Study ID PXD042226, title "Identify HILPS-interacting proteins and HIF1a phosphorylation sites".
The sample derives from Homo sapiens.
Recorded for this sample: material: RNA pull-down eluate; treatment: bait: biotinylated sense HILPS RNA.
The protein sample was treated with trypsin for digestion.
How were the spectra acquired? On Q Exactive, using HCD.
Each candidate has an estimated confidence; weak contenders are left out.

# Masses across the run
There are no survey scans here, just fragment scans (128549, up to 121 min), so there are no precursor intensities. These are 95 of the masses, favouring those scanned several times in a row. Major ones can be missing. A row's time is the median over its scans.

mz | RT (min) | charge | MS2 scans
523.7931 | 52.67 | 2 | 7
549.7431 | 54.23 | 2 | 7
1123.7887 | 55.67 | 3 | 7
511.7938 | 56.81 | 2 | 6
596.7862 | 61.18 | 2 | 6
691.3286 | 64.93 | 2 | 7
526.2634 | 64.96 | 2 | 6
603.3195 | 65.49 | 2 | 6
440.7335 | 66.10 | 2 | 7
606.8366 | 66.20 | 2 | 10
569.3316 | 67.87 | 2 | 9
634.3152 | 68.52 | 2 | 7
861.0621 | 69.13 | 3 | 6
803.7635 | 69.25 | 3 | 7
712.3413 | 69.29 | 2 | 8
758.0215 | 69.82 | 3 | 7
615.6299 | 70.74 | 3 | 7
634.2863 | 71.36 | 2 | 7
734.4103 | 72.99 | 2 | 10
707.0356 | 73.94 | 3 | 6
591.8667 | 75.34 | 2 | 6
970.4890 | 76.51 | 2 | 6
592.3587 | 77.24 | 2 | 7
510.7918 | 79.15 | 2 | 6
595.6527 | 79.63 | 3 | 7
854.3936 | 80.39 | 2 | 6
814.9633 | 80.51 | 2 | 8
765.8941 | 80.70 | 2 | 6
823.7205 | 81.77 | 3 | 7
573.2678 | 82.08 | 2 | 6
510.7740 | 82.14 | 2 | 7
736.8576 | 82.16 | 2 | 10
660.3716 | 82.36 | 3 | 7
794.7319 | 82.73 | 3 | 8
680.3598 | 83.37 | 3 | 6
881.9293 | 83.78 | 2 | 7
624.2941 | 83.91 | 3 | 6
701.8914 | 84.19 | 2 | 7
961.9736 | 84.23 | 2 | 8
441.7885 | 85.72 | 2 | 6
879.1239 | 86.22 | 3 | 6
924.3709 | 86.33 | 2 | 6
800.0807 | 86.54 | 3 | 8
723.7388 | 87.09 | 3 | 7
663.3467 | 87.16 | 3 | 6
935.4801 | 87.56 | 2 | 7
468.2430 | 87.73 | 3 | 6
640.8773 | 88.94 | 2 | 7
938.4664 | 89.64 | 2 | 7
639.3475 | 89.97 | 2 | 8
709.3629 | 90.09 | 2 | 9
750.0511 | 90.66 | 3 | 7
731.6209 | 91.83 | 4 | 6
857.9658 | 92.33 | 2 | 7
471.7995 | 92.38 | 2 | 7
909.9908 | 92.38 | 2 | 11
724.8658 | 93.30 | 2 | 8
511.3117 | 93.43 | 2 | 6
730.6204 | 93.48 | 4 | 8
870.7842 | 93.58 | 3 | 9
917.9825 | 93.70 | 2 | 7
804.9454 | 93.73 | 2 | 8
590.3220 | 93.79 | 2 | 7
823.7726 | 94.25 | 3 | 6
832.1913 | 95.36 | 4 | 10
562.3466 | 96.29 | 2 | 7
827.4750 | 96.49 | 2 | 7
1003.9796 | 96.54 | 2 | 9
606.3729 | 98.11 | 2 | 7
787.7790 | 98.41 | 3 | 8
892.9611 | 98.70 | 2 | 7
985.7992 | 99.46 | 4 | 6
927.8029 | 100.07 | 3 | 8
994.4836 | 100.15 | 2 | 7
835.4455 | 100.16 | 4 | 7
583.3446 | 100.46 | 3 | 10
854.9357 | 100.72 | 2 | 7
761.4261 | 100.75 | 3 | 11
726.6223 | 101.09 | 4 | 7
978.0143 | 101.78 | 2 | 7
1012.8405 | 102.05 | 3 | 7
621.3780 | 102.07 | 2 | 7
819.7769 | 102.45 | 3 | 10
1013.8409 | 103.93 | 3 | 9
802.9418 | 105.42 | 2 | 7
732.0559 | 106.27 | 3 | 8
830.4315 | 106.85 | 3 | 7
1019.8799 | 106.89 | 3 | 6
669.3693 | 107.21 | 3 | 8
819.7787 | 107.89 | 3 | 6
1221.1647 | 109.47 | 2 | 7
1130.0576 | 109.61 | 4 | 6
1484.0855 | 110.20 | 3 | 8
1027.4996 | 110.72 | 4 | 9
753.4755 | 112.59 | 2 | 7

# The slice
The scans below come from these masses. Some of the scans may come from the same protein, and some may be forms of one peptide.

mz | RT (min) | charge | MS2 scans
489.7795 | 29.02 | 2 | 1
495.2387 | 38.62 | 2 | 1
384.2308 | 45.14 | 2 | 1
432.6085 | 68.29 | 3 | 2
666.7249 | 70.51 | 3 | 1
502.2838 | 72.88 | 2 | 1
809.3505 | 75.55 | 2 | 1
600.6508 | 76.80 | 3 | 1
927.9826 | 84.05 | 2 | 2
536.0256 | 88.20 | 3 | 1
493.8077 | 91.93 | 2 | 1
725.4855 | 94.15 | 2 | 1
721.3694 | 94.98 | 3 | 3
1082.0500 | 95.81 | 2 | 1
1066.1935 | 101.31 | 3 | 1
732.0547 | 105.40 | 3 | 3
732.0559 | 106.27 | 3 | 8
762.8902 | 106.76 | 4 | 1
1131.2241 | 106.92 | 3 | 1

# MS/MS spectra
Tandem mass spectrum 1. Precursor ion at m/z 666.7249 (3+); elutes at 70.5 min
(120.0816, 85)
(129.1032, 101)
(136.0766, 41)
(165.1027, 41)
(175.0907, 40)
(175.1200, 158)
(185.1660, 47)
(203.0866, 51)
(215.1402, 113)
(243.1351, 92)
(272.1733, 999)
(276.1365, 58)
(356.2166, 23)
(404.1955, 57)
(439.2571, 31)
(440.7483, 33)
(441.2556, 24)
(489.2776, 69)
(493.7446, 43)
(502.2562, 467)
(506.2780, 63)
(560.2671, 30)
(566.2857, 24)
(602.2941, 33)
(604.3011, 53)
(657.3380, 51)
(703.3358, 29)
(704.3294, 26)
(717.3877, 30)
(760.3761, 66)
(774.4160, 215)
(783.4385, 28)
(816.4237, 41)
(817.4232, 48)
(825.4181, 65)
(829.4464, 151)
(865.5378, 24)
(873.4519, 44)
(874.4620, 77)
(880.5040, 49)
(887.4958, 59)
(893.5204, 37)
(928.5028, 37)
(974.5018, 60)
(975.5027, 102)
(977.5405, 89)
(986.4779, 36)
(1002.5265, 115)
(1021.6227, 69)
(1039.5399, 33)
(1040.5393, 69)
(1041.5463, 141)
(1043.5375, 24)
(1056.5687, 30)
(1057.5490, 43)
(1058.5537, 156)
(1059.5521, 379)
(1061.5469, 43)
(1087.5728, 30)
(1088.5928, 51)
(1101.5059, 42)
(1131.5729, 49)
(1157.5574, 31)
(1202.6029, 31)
Peaks accounted for:
y1: 175.12
y9: 977.54
b9: 1021.62
y9^2: 489.28
y10-NH3: 1088.59
y8: 880.50
b8: 893.52
y8^2: 440.75
y7: 783.44
Possible identities:
  RTPQPVTIKPPPPEVVSR (confidence 90%)
Protein: Protein CASC3 (CASC3, O15234)

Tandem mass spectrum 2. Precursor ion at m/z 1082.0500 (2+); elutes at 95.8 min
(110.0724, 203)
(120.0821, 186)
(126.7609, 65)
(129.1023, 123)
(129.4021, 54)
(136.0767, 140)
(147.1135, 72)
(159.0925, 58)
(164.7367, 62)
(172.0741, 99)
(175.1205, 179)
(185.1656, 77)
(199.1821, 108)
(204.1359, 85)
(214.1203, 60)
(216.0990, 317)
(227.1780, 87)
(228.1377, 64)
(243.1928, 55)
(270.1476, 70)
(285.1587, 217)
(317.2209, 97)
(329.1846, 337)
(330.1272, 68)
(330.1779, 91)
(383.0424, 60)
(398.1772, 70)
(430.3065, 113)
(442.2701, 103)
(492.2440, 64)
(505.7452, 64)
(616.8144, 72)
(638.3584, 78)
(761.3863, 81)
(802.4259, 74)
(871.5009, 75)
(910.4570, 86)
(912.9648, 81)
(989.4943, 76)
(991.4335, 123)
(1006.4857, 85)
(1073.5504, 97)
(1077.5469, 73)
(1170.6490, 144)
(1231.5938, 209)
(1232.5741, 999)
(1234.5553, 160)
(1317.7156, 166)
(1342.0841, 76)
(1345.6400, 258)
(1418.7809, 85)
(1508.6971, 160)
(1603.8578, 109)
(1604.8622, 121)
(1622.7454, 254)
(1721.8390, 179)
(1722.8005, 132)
Peaks accounted for:
y10: 1232.57
b3: 329.18
b2: 216.10
y11: 1345.64
y13: 1622.75
y1: 175.12
y14: 1721.84
y12: 1508.70
Y immonium: 136.08
internal LI-CO: 199.18
b4: 442.27
p-NH3^2: 1073.55
internal LI: 227.18
y8: 1006.49
y6: 761.39
b6-NH3: 638.36
internal NL: 228.14
internal VN: 214.12
Possible identities:
  TNLIVNYLPQ[Deamidated]NMTQDELR (confidence 90%)
  TNLIVNYLPQN[Deamidated]MTQDELR (confidence 10%)
Same sequence; the site is what is uncertain.
Protein: ELAV-like protein 1 (ELAVL1, Q15717)

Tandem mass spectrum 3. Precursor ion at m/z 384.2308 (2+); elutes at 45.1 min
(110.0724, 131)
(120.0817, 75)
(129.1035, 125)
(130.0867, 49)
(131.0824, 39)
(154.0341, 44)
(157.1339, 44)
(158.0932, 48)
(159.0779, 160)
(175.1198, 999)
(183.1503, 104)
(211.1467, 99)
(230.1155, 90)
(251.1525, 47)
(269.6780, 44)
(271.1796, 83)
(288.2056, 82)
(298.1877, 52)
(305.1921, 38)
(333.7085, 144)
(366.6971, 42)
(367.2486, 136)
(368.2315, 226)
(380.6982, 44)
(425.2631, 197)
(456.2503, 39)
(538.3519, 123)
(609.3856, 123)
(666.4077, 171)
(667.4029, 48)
Peaks accounted for:
y1: 175.12
y3: 425.26
y6: 666.41
b2: 159.08
y6^2: 333.71
H immonium: 110.07
y5: 609.39
y4: 538.35
b3: 230.12
y2-NH3: 271.18
y2: 288.21
y1-NH3: 158.09
internal LH: 251.15
y4^2: 269.68
a2: 131.08
y5^2: 305.19
Possible identities:
  TGALHLR (confidence 99%)
Protein: Protein CASC3 (CASC3, O15234)

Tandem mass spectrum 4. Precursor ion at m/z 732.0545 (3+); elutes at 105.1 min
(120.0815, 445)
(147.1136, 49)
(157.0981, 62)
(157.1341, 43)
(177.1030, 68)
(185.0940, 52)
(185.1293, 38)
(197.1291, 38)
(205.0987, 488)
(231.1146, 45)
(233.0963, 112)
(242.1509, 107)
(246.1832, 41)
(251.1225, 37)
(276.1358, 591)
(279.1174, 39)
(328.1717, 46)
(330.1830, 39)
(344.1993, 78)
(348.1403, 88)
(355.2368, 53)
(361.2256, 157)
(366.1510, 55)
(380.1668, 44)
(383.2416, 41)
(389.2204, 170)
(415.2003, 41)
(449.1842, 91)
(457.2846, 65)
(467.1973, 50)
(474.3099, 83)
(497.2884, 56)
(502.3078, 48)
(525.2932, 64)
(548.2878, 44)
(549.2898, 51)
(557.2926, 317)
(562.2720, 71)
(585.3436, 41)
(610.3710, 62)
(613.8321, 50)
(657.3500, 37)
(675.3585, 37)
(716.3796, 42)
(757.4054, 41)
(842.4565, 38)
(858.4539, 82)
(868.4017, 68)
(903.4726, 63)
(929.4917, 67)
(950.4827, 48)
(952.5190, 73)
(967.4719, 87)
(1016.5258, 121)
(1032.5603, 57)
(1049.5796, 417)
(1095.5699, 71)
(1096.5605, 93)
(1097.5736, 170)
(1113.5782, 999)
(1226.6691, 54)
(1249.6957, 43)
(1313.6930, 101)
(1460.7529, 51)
Peaks accounted for: -
Possible identities: no peptide assigned

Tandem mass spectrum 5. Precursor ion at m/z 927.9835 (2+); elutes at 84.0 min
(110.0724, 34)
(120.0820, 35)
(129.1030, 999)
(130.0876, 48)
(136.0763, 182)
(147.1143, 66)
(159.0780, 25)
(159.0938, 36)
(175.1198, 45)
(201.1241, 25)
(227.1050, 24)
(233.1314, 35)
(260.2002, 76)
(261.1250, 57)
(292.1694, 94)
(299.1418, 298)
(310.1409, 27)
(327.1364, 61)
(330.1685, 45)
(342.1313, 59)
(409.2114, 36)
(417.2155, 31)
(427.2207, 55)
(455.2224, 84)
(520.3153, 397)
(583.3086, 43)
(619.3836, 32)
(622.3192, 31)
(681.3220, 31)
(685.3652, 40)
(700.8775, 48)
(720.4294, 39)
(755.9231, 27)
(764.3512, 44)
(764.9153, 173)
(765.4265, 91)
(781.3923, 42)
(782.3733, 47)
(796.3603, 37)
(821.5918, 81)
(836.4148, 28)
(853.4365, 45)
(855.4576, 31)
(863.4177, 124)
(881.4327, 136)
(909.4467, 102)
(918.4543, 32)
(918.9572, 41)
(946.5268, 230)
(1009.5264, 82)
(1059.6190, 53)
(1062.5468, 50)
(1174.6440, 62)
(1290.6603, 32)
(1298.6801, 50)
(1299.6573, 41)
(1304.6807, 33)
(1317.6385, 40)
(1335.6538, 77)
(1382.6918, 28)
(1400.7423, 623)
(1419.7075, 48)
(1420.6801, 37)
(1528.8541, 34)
Peaks accounted for:
y1-H2O: 129.10
y12: 1400.74
y4: 520.32
a2: 299.14
y8: 946.53
Y immonium: 136.08
y13^2: 764.92
b7: 909.45
internal YK: 292.17
b3: 455.22
b11: 1335.65
y2: 260.20
y1: 147.11
y10: 1174.64
b2: 327.14
internal PED: 342.13
internal PY: 261.13
internal PETV: 427.22
y9: 1059.62
y1-NH3: 130.09
y12^2: 700.88
internal ETV: 330.17
p-H2O^2: 918.96
b11-H2O: 1317.64
y6: 720.43
b6: 796.36
internal PY-CO: 233.13
y13: 1528.85
y5: 619.38
b5: 681.32
y13-H2O^2: 755.92
internal TV: 201.12
internal PE: 227.11
Possible identities:
  YYKPEDLPETVPYLK (confidence 99%)
Protein: RNA/RNP complex-1-interacting phosphatase (DUSP11, O75319)

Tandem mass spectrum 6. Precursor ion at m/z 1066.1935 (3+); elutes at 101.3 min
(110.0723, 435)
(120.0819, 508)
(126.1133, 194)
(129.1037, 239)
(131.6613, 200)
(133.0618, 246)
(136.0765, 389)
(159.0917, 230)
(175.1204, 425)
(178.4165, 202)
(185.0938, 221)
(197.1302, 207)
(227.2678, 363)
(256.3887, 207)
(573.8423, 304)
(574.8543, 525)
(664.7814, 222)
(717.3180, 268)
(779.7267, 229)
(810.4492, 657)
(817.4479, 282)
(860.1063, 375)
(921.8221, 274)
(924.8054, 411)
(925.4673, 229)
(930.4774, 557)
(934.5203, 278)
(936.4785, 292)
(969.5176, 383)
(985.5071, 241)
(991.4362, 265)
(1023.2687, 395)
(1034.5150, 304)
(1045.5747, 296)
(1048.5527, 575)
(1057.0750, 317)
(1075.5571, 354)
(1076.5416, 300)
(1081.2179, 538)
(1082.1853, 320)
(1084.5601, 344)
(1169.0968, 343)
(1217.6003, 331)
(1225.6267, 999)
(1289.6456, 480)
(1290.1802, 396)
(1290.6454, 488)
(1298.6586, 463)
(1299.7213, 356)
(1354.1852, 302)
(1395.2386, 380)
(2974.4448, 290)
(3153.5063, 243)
Peaks accounted for: -
Possible identities: no reliable match

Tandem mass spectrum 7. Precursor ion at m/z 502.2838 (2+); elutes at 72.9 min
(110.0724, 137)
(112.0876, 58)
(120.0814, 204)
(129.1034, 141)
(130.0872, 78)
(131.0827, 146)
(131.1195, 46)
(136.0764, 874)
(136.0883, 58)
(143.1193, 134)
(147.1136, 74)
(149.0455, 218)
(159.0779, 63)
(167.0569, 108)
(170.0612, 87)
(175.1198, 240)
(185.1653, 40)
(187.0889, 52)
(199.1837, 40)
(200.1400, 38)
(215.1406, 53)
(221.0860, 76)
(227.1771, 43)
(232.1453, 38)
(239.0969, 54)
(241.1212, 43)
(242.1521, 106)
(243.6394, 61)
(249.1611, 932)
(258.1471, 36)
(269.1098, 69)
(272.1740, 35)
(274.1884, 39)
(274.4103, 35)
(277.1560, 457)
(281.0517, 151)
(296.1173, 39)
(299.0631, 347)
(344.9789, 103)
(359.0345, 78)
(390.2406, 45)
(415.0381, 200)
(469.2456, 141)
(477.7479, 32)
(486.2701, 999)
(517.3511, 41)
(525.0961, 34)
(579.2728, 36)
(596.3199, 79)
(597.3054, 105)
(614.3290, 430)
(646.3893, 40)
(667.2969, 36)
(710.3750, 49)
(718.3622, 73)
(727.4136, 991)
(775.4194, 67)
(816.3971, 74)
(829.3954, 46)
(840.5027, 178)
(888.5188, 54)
Peaks accounted for:
b4-H2O: 486.27
y6: 727.41
a2: 249.16
Y immonium: 136.08
b2: 277.16
y5: 614.33
y1: 175.12
y7: 840.50
y5-NH3: 597.31
y5-H2O: 596.32
R-NH3 immonium: 112.09
b3: 390.24
internal IL: 227.18
internal IL-CO: 199.18
y2: 272.17
Possible identities:
  YILNDLPR (confidence 98%)
Protein: Doublecortin domain-containing protein 1 (DCDC1, M0R2J8)

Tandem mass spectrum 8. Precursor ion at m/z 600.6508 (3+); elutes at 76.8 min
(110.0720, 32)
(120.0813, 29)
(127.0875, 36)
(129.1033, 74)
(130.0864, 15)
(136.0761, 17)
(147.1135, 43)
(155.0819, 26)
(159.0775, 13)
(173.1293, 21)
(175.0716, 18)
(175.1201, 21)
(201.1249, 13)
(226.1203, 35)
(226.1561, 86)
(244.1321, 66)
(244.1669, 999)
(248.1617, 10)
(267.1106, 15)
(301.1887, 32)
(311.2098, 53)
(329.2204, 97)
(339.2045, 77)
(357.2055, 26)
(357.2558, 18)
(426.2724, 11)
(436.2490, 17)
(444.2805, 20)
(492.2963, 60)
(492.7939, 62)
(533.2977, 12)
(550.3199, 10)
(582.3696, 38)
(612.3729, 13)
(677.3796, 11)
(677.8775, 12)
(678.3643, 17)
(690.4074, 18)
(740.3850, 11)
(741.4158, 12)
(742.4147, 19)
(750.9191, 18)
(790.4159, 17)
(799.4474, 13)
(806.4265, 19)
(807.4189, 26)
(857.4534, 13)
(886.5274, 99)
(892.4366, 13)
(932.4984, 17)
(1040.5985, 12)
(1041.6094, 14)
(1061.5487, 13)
Peaks accounted for:
y1-H2O: 129.10
y1: 147.11
H immonium: 110.07
y3: 301.19
F immonium: 120.08
y13-NH3^2: 742.41
a2: 175.07
y13^2: 750.92
Y immonium: 136.08
y1-NH3: 130.09
y9 iso1: 1041.61
y6: 612.37
y14^2: 799.45
y9: 1040.60
y14^3: 533.30
y12^2 iso1: 677.88
y12^2: 677.38
Possible identities:
  DSPFLAEHKYPTLPGK (confidence 90%)
Protein: Liprin-beta-2 (PPFIBP2, Q8ND30)

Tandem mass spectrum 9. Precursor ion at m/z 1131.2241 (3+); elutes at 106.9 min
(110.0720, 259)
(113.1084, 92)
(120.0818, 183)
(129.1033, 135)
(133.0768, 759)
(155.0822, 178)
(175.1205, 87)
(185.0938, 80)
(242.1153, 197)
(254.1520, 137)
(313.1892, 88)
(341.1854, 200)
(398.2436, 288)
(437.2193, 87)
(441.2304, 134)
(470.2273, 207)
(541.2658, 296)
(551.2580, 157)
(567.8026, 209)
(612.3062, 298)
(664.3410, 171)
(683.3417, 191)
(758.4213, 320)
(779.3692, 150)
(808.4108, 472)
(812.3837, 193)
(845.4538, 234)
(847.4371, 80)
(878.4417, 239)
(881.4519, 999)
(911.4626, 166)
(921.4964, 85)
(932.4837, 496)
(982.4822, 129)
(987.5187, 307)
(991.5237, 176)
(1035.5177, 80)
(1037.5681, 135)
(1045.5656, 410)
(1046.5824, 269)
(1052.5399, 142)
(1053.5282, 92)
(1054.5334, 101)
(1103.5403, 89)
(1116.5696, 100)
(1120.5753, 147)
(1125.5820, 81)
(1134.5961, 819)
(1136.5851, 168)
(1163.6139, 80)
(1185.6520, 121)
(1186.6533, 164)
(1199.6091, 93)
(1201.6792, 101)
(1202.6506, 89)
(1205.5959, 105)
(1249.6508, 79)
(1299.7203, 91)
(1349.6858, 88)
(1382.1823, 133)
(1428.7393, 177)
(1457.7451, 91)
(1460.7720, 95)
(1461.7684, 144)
Peaks accounted for:
y10: 881.45
y13: 1134.60
b7: 612.31
b6: 541.27
y4: 398.24
y13^2: 567.80
b5: 470.23
b4: 341.19
b3: 242.12
b9: 812.38
b8: 683.34
b10: 911.46
internal PGV: 254.15
y1-H2O: 129.10
y10^2: 441.23
y29-NH3^2: 1382.18
b11: 982.48
y25^2: 1205.60
b12 iso1: 1054.53
b12: 1053.53
y16: 1349.69
a4: 313.19
b2: 185.09
b12-H2O: 1035.52
Possible identities:
  [Acetyl]-AAGVEAAAEVAATEIKMEEESGAPGVPSGNGAPGPK (confidence 90%)
Protein: Heterogeneous nuclear ribonucleoprotein M (HNRNPM, P52272)

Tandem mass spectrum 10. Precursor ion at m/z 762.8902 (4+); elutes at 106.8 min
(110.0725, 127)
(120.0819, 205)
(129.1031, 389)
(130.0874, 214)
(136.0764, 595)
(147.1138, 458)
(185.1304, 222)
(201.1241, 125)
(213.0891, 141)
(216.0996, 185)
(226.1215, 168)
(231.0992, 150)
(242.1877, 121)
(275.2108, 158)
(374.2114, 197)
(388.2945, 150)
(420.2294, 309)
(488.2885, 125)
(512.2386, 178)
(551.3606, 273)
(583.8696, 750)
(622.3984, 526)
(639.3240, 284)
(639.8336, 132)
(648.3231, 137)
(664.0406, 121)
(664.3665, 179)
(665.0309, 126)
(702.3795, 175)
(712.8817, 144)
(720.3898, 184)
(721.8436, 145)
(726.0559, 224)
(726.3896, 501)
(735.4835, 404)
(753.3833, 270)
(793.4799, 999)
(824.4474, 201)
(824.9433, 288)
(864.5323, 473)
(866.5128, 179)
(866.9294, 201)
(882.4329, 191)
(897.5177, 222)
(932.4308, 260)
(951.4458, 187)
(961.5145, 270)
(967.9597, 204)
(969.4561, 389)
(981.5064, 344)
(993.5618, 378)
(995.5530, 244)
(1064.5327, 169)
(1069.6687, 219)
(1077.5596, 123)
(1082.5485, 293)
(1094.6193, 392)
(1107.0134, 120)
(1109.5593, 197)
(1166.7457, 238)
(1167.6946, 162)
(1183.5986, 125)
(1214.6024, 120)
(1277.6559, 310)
Peaks accounted for:
Y immonium: 136.08
y1: 147.11
y1-H2O: 129.10
y14^2: 932.43
b2: 185.13
y1-NH3: 130.09
F immonium: 120.08
y15^2: 967.96
y13^2: 866.93
H immonium: 110.07
y9: 1214.60
Possible identities:
  IATPQIVINYAMFLEEHKYFEESFK as its M+1 isotope (confidence 60%)
  IATPQIVIN[Deamidated]YAMFLEEHKYFEESFK (confidence 20%)
A deamidated peptide is hard to tell from a heavier isotope of the unmodified one.
Protein: Pre-mRNA-splicing factor SYF1 (XAB2, Q9HCS7), if the peptide is right

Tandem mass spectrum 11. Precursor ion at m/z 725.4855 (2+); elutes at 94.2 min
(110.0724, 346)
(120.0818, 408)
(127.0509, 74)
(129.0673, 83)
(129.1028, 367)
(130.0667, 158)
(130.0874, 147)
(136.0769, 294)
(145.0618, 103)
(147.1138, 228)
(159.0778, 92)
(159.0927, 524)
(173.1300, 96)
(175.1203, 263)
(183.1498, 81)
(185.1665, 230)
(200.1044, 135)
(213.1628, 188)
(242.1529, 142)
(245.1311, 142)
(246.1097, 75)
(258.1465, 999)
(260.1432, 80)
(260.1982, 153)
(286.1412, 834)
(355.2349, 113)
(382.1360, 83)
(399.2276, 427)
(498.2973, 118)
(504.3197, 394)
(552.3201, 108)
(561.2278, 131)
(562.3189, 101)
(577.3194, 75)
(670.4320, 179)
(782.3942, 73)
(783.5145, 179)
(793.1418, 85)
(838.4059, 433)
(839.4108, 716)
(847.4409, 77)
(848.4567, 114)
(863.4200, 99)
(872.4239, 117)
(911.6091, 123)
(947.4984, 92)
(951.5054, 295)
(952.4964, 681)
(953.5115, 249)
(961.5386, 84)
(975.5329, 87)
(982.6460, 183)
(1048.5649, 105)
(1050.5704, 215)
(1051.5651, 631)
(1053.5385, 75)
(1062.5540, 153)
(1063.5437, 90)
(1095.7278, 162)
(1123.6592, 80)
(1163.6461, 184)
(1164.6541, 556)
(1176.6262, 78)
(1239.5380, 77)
Peaks accounted for:
y1: 175.12
y9: 982.65
y6: 670.43
y7: 783.51
y10: 1095.73
b3: 242.15
y8: 911.61
b4: 355.23
b2: 129.07
Possible identities:
  GAIILAKLSIVPVR (confidence 90%)
Protein: Small ribosomal subunit protein uS5 (RPS2, P15880)

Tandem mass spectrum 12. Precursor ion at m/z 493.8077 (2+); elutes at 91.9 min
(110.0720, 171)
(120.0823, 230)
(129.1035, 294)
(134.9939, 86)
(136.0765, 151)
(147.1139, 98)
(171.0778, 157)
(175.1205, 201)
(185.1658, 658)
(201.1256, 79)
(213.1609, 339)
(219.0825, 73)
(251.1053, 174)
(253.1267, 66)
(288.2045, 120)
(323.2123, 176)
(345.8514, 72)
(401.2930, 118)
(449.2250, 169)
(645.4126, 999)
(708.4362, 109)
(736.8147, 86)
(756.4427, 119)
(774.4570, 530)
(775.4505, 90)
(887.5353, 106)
Peaks accounted for:
y5: 645.41
a2: 185.17
y6: 774.46
b2: 213.16
F immonium: 120.08
y1: 175.12
y5^2: 323.21
y2: 288.20
y6-H2O: 756.44
y3: 401.29
y7: 887.54
Possible identities:
  VLEPFLLR (confidence 99%)
Protein: Chromodomain-helicase-DNA-binding protein 2 (CHD2, O14647)

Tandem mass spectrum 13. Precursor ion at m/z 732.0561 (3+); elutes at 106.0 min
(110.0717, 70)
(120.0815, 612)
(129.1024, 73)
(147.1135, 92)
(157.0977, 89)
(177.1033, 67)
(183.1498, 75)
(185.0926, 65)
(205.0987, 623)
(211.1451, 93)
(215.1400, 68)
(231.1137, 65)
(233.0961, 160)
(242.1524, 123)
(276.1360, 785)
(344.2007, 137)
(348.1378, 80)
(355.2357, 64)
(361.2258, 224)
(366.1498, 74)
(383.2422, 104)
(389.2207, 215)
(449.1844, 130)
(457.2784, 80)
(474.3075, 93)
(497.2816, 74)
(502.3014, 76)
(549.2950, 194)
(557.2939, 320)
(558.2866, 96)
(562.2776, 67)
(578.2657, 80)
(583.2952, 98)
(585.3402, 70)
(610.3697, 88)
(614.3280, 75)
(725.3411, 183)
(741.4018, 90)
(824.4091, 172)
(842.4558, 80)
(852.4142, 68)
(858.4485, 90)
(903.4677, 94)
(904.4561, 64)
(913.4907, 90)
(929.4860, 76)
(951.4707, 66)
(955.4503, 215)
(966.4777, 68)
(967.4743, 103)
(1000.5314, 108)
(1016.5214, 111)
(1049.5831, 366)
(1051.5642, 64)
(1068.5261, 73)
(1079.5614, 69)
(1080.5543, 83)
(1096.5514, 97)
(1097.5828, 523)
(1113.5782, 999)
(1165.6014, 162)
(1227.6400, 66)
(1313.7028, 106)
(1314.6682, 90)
Peaks accounted for: -
Possible identities: no reliable match

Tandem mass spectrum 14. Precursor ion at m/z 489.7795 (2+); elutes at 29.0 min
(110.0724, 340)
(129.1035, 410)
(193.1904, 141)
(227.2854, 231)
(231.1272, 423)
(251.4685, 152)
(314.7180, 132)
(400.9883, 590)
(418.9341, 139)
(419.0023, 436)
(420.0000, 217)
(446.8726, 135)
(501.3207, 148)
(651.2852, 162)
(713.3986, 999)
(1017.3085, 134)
Peaks accounted for:
y6: 713.40
H immonium: 110.07
y4: 501.32
Possible identities:
  KHPDVVQR (confidence 90%)
Protein: DNA-directed RNA polymerase III subunit RPC5 (POLR3E, Q9NVU0)

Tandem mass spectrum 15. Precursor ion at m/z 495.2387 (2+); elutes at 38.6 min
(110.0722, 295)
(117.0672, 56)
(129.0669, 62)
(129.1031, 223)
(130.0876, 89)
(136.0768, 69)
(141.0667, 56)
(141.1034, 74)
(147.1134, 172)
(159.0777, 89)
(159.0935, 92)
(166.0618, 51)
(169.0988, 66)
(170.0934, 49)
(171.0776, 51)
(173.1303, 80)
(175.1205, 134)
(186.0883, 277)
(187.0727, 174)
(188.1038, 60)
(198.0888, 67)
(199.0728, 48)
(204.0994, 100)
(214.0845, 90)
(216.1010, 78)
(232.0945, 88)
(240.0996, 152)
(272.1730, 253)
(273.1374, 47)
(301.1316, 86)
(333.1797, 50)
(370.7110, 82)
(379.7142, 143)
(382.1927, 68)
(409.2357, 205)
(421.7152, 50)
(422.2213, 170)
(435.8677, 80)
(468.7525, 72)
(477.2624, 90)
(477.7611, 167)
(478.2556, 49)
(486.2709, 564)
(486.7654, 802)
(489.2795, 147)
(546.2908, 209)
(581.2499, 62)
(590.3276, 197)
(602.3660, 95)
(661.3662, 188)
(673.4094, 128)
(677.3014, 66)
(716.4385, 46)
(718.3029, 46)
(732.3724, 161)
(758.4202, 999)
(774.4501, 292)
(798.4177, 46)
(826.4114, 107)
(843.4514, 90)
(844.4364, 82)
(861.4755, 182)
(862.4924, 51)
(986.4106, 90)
Peaks accounted for:
H immonium: 110.07
y2: 272.17
y4: 546.29
y3: 409.24
y5: 732.37
b2-H2O: 240.10
y1: 175.12
W immonium: 159.09
b4: 581.25
b5: 718.30
Possible identities:
  [Acetyl]-SQWHHPR (confidence 99%)
Protein: RNA/RNP complex-1-interacting phosphatase (DUSP11, O75319)

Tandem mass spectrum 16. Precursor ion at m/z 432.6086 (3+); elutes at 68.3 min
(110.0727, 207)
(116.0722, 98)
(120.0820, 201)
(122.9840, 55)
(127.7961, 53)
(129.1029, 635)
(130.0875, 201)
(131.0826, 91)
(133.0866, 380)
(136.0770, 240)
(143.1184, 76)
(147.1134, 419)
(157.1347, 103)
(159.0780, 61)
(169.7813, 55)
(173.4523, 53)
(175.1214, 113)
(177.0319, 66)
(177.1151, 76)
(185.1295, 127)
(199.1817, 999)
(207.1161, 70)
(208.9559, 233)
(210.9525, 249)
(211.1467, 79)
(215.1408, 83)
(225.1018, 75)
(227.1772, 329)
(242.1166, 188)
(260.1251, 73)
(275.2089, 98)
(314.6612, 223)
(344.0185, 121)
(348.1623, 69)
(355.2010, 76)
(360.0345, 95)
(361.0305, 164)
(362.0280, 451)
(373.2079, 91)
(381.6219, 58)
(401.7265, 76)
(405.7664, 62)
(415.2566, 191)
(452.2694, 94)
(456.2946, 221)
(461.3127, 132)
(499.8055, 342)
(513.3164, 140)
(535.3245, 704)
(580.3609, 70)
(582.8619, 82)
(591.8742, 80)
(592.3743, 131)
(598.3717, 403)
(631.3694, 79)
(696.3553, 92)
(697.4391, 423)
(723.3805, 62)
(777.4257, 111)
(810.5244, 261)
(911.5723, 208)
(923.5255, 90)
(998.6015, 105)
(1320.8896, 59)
Peaks accounted for:
a2: 199.18
y10^2: 535.32
y1-H2O: 129.10
y6: 697.44
y1: 147.11
y5: 598.37
y9^2: 499.81
b2: 227.18
y7: 810.52
y8^2: 456.29
y8: 911.57
H immonium: 110.07
y1-NH3: 130.09
internal AST-H2O: 242.12
y4: 461.31
internal LA: 185.13
y9: 998.60
internal LA-CO: 157.13
y2: 275.21
internal AS-CO: 131.08
internal LAST: 373.21
internal TL: 215.14
y11-H2O^2: 582.86
y11^2: 591.87
internal HS: 225.10
internal AST: 260.13
y5-H2O: 580.36
y7^2: 405.77
internal AS: 159.08
Possible identities:
  LLASTLVHSVKK (confidence 99%)
Protein: Bcl-2-associated transcription factor 1 (BCLAF1, Q9NYF8)

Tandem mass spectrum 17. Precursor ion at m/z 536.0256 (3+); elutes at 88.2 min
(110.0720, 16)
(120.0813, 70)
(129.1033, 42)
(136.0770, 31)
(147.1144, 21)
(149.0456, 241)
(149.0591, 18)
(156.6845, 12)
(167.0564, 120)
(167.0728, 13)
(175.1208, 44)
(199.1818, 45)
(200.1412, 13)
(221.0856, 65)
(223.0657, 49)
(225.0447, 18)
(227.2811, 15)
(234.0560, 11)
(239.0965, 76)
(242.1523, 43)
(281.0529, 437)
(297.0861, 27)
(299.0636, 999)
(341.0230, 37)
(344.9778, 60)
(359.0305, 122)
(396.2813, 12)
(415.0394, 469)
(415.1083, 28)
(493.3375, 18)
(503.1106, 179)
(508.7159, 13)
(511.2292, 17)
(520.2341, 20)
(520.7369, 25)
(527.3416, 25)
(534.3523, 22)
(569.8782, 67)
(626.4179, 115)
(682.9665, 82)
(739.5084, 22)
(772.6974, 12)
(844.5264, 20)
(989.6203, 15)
Peaks accounted for:
y5: 626.42
y12^2: 682.97
y10^2: 569.88
y1: 175.12
b3: 242.15
y4: 527.34
y9^2: 534.35
y6: 739.51
y13^3: 493.34
Possible identities:
  GAIILAKLSIVPVRR (confidence 90%)
Protein: Small ribosomal subunit protein uS5 (RPS2, P15880)

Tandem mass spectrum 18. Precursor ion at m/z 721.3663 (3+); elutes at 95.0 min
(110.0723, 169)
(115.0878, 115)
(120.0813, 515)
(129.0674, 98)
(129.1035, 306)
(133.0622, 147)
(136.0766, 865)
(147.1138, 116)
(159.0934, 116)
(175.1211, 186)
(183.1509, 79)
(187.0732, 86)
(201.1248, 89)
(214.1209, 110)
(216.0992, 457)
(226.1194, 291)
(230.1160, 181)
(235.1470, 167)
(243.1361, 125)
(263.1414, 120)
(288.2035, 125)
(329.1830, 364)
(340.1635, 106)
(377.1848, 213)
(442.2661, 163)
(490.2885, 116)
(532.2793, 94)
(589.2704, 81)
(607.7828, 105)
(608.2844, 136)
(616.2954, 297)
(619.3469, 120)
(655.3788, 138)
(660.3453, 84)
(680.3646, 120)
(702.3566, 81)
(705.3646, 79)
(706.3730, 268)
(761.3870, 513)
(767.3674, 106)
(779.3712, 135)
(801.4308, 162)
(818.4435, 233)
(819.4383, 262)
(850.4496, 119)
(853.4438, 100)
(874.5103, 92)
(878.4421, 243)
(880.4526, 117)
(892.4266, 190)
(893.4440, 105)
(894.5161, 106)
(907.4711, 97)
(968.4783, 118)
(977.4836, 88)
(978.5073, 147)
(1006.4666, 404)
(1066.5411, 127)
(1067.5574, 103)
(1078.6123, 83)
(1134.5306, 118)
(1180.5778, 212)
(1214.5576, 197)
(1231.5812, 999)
Compared with scan 2, the neutral mass is about 1.01 Da lighter. The peaks in common include scan 2's b2, b3, b4, y1, y6 and y8. Moved by the same mass: that scan's y10 to 1231.58.
Peaks accounted for:
y10: 1231.58
Y immonium: 136.08
y6: 761.39
b2: 216.10
y8: 1006.47
b3: 329.18
y10^2: 616.30
internal PQ: 226.12
b7: 818.44
internal VNY: 377.18
y10-NH3: 1214.56
y7: 892.43
y1: 175.12
internal TQ: 230.12
b4: 442.27
b7-NH3: 801.43
b6: 655.38
y10-NH3^2 iso1: 608.28
internal EL: 243.14
y2: 288.20
y9: 1134.53
internal VN: 214.12
internal PQN: 340.16
y10-NH3^2: 607.78
y4: 532.28
y5: 660.35
Possible identities:
  TNLIVNYLPQNMTQDELR (confidence 90%)
Protein: ELAV-like protein 1 (ELAVL1, Q15717)

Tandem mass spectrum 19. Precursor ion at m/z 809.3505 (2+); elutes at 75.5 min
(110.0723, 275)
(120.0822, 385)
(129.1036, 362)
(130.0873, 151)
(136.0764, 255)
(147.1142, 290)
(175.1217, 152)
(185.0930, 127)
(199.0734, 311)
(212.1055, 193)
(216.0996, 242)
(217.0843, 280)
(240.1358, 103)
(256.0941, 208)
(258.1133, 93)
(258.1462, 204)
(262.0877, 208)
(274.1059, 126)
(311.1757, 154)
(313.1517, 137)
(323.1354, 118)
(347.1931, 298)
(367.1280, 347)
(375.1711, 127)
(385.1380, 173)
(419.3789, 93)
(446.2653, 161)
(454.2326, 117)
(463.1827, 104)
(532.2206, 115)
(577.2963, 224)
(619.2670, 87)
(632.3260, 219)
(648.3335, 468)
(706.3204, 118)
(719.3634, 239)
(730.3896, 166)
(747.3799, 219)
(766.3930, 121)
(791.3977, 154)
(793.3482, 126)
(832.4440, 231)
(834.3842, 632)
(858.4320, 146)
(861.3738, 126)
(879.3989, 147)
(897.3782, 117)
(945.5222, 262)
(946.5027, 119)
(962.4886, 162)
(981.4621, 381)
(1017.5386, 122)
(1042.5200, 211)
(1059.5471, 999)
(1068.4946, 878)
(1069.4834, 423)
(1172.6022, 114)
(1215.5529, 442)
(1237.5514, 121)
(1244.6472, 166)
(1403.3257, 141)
Peaks accounted for:
y10: 1068.49
y8: 834.38
y11: 1215.55
F immonium: 120.08
y9: 981.46
y1-H2O: 129.10
y3: 347.19
y1: 147.11
y6: 632.33
b3-H2O: 256.09
y2-H2O: 258.15
b4-H2O: 385.14
y4: 446.27
y1-NH3: 130.09
b3: 274.11
Possible identities:
  EGSEFSFSDGEVAEK (confidence 98%)
Protein: Serine/threonine-protein kinase RIO2 (RIOK2, Q9BVS4)

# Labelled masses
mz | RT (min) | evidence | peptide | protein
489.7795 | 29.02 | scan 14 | KHPDVVQR | POLR3E
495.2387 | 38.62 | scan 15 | [Acetyl]-SQWHHPR | DUSP11
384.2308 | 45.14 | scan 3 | TGALHLR | CASC3
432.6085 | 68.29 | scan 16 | LLASTLVHSVKK | BCLAF1
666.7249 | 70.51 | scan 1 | RTPQPVTIKPPPPEVVSR | CASC3
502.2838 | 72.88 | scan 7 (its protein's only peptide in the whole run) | YILNDLPR | DCDC1 (rests on one peptide)
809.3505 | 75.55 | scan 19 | EGSEFSFSDGEVAEK | RIOK2
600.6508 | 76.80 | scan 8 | DSPFLAEHKYPTLPGK | PPFIBP2
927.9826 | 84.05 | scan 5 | YYKPEDLPETVPYLK | DUSP11
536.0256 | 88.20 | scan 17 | GAIILAKLSIVPVRR | RPS2
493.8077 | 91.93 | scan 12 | VLEPFLLR | CHD2
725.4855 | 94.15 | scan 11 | GAIILAKLSIVPVR | RPS2
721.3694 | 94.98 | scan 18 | TNLIVNYLPQNMTQDELR | ELAVL1
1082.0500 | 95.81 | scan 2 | TNLIVNYLPQ[Deamidated]NMTQDELR (site uncertain) | ELAVL1
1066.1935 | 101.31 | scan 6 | unknown | -
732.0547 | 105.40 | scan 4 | unknown | -
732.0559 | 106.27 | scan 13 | unknown | -
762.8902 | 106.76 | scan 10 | IATPQIVINYAMFLEEHKYFEESFK as its M+1 isotope (uncertain) | XAB2, if the peptide is right
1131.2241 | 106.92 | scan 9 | [Acetyl]-AAGVEAAAEVAATEIKMEEESGAPGVPSGNGAPGPK | HNRNPM

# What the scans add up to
- Scans 1 and 3: 2 peptides of Protein CASC3 (CASC3, O15234). These scans cover residues 56-62 and 683-700 of its 703 residues.
- Scans 5 and 15: 2 peptides of RNA/RNP complex-1-interacting phosphatase (DUSP11, O75319). These scans cover residues 2-8 and 99-113 of its 330 residues.
- Scans 11 and 17: 2 peptides of Small ribosomal subunit protein uS5 (RPS2, P15880). These scans cover residues 153-167 of its 293 residues.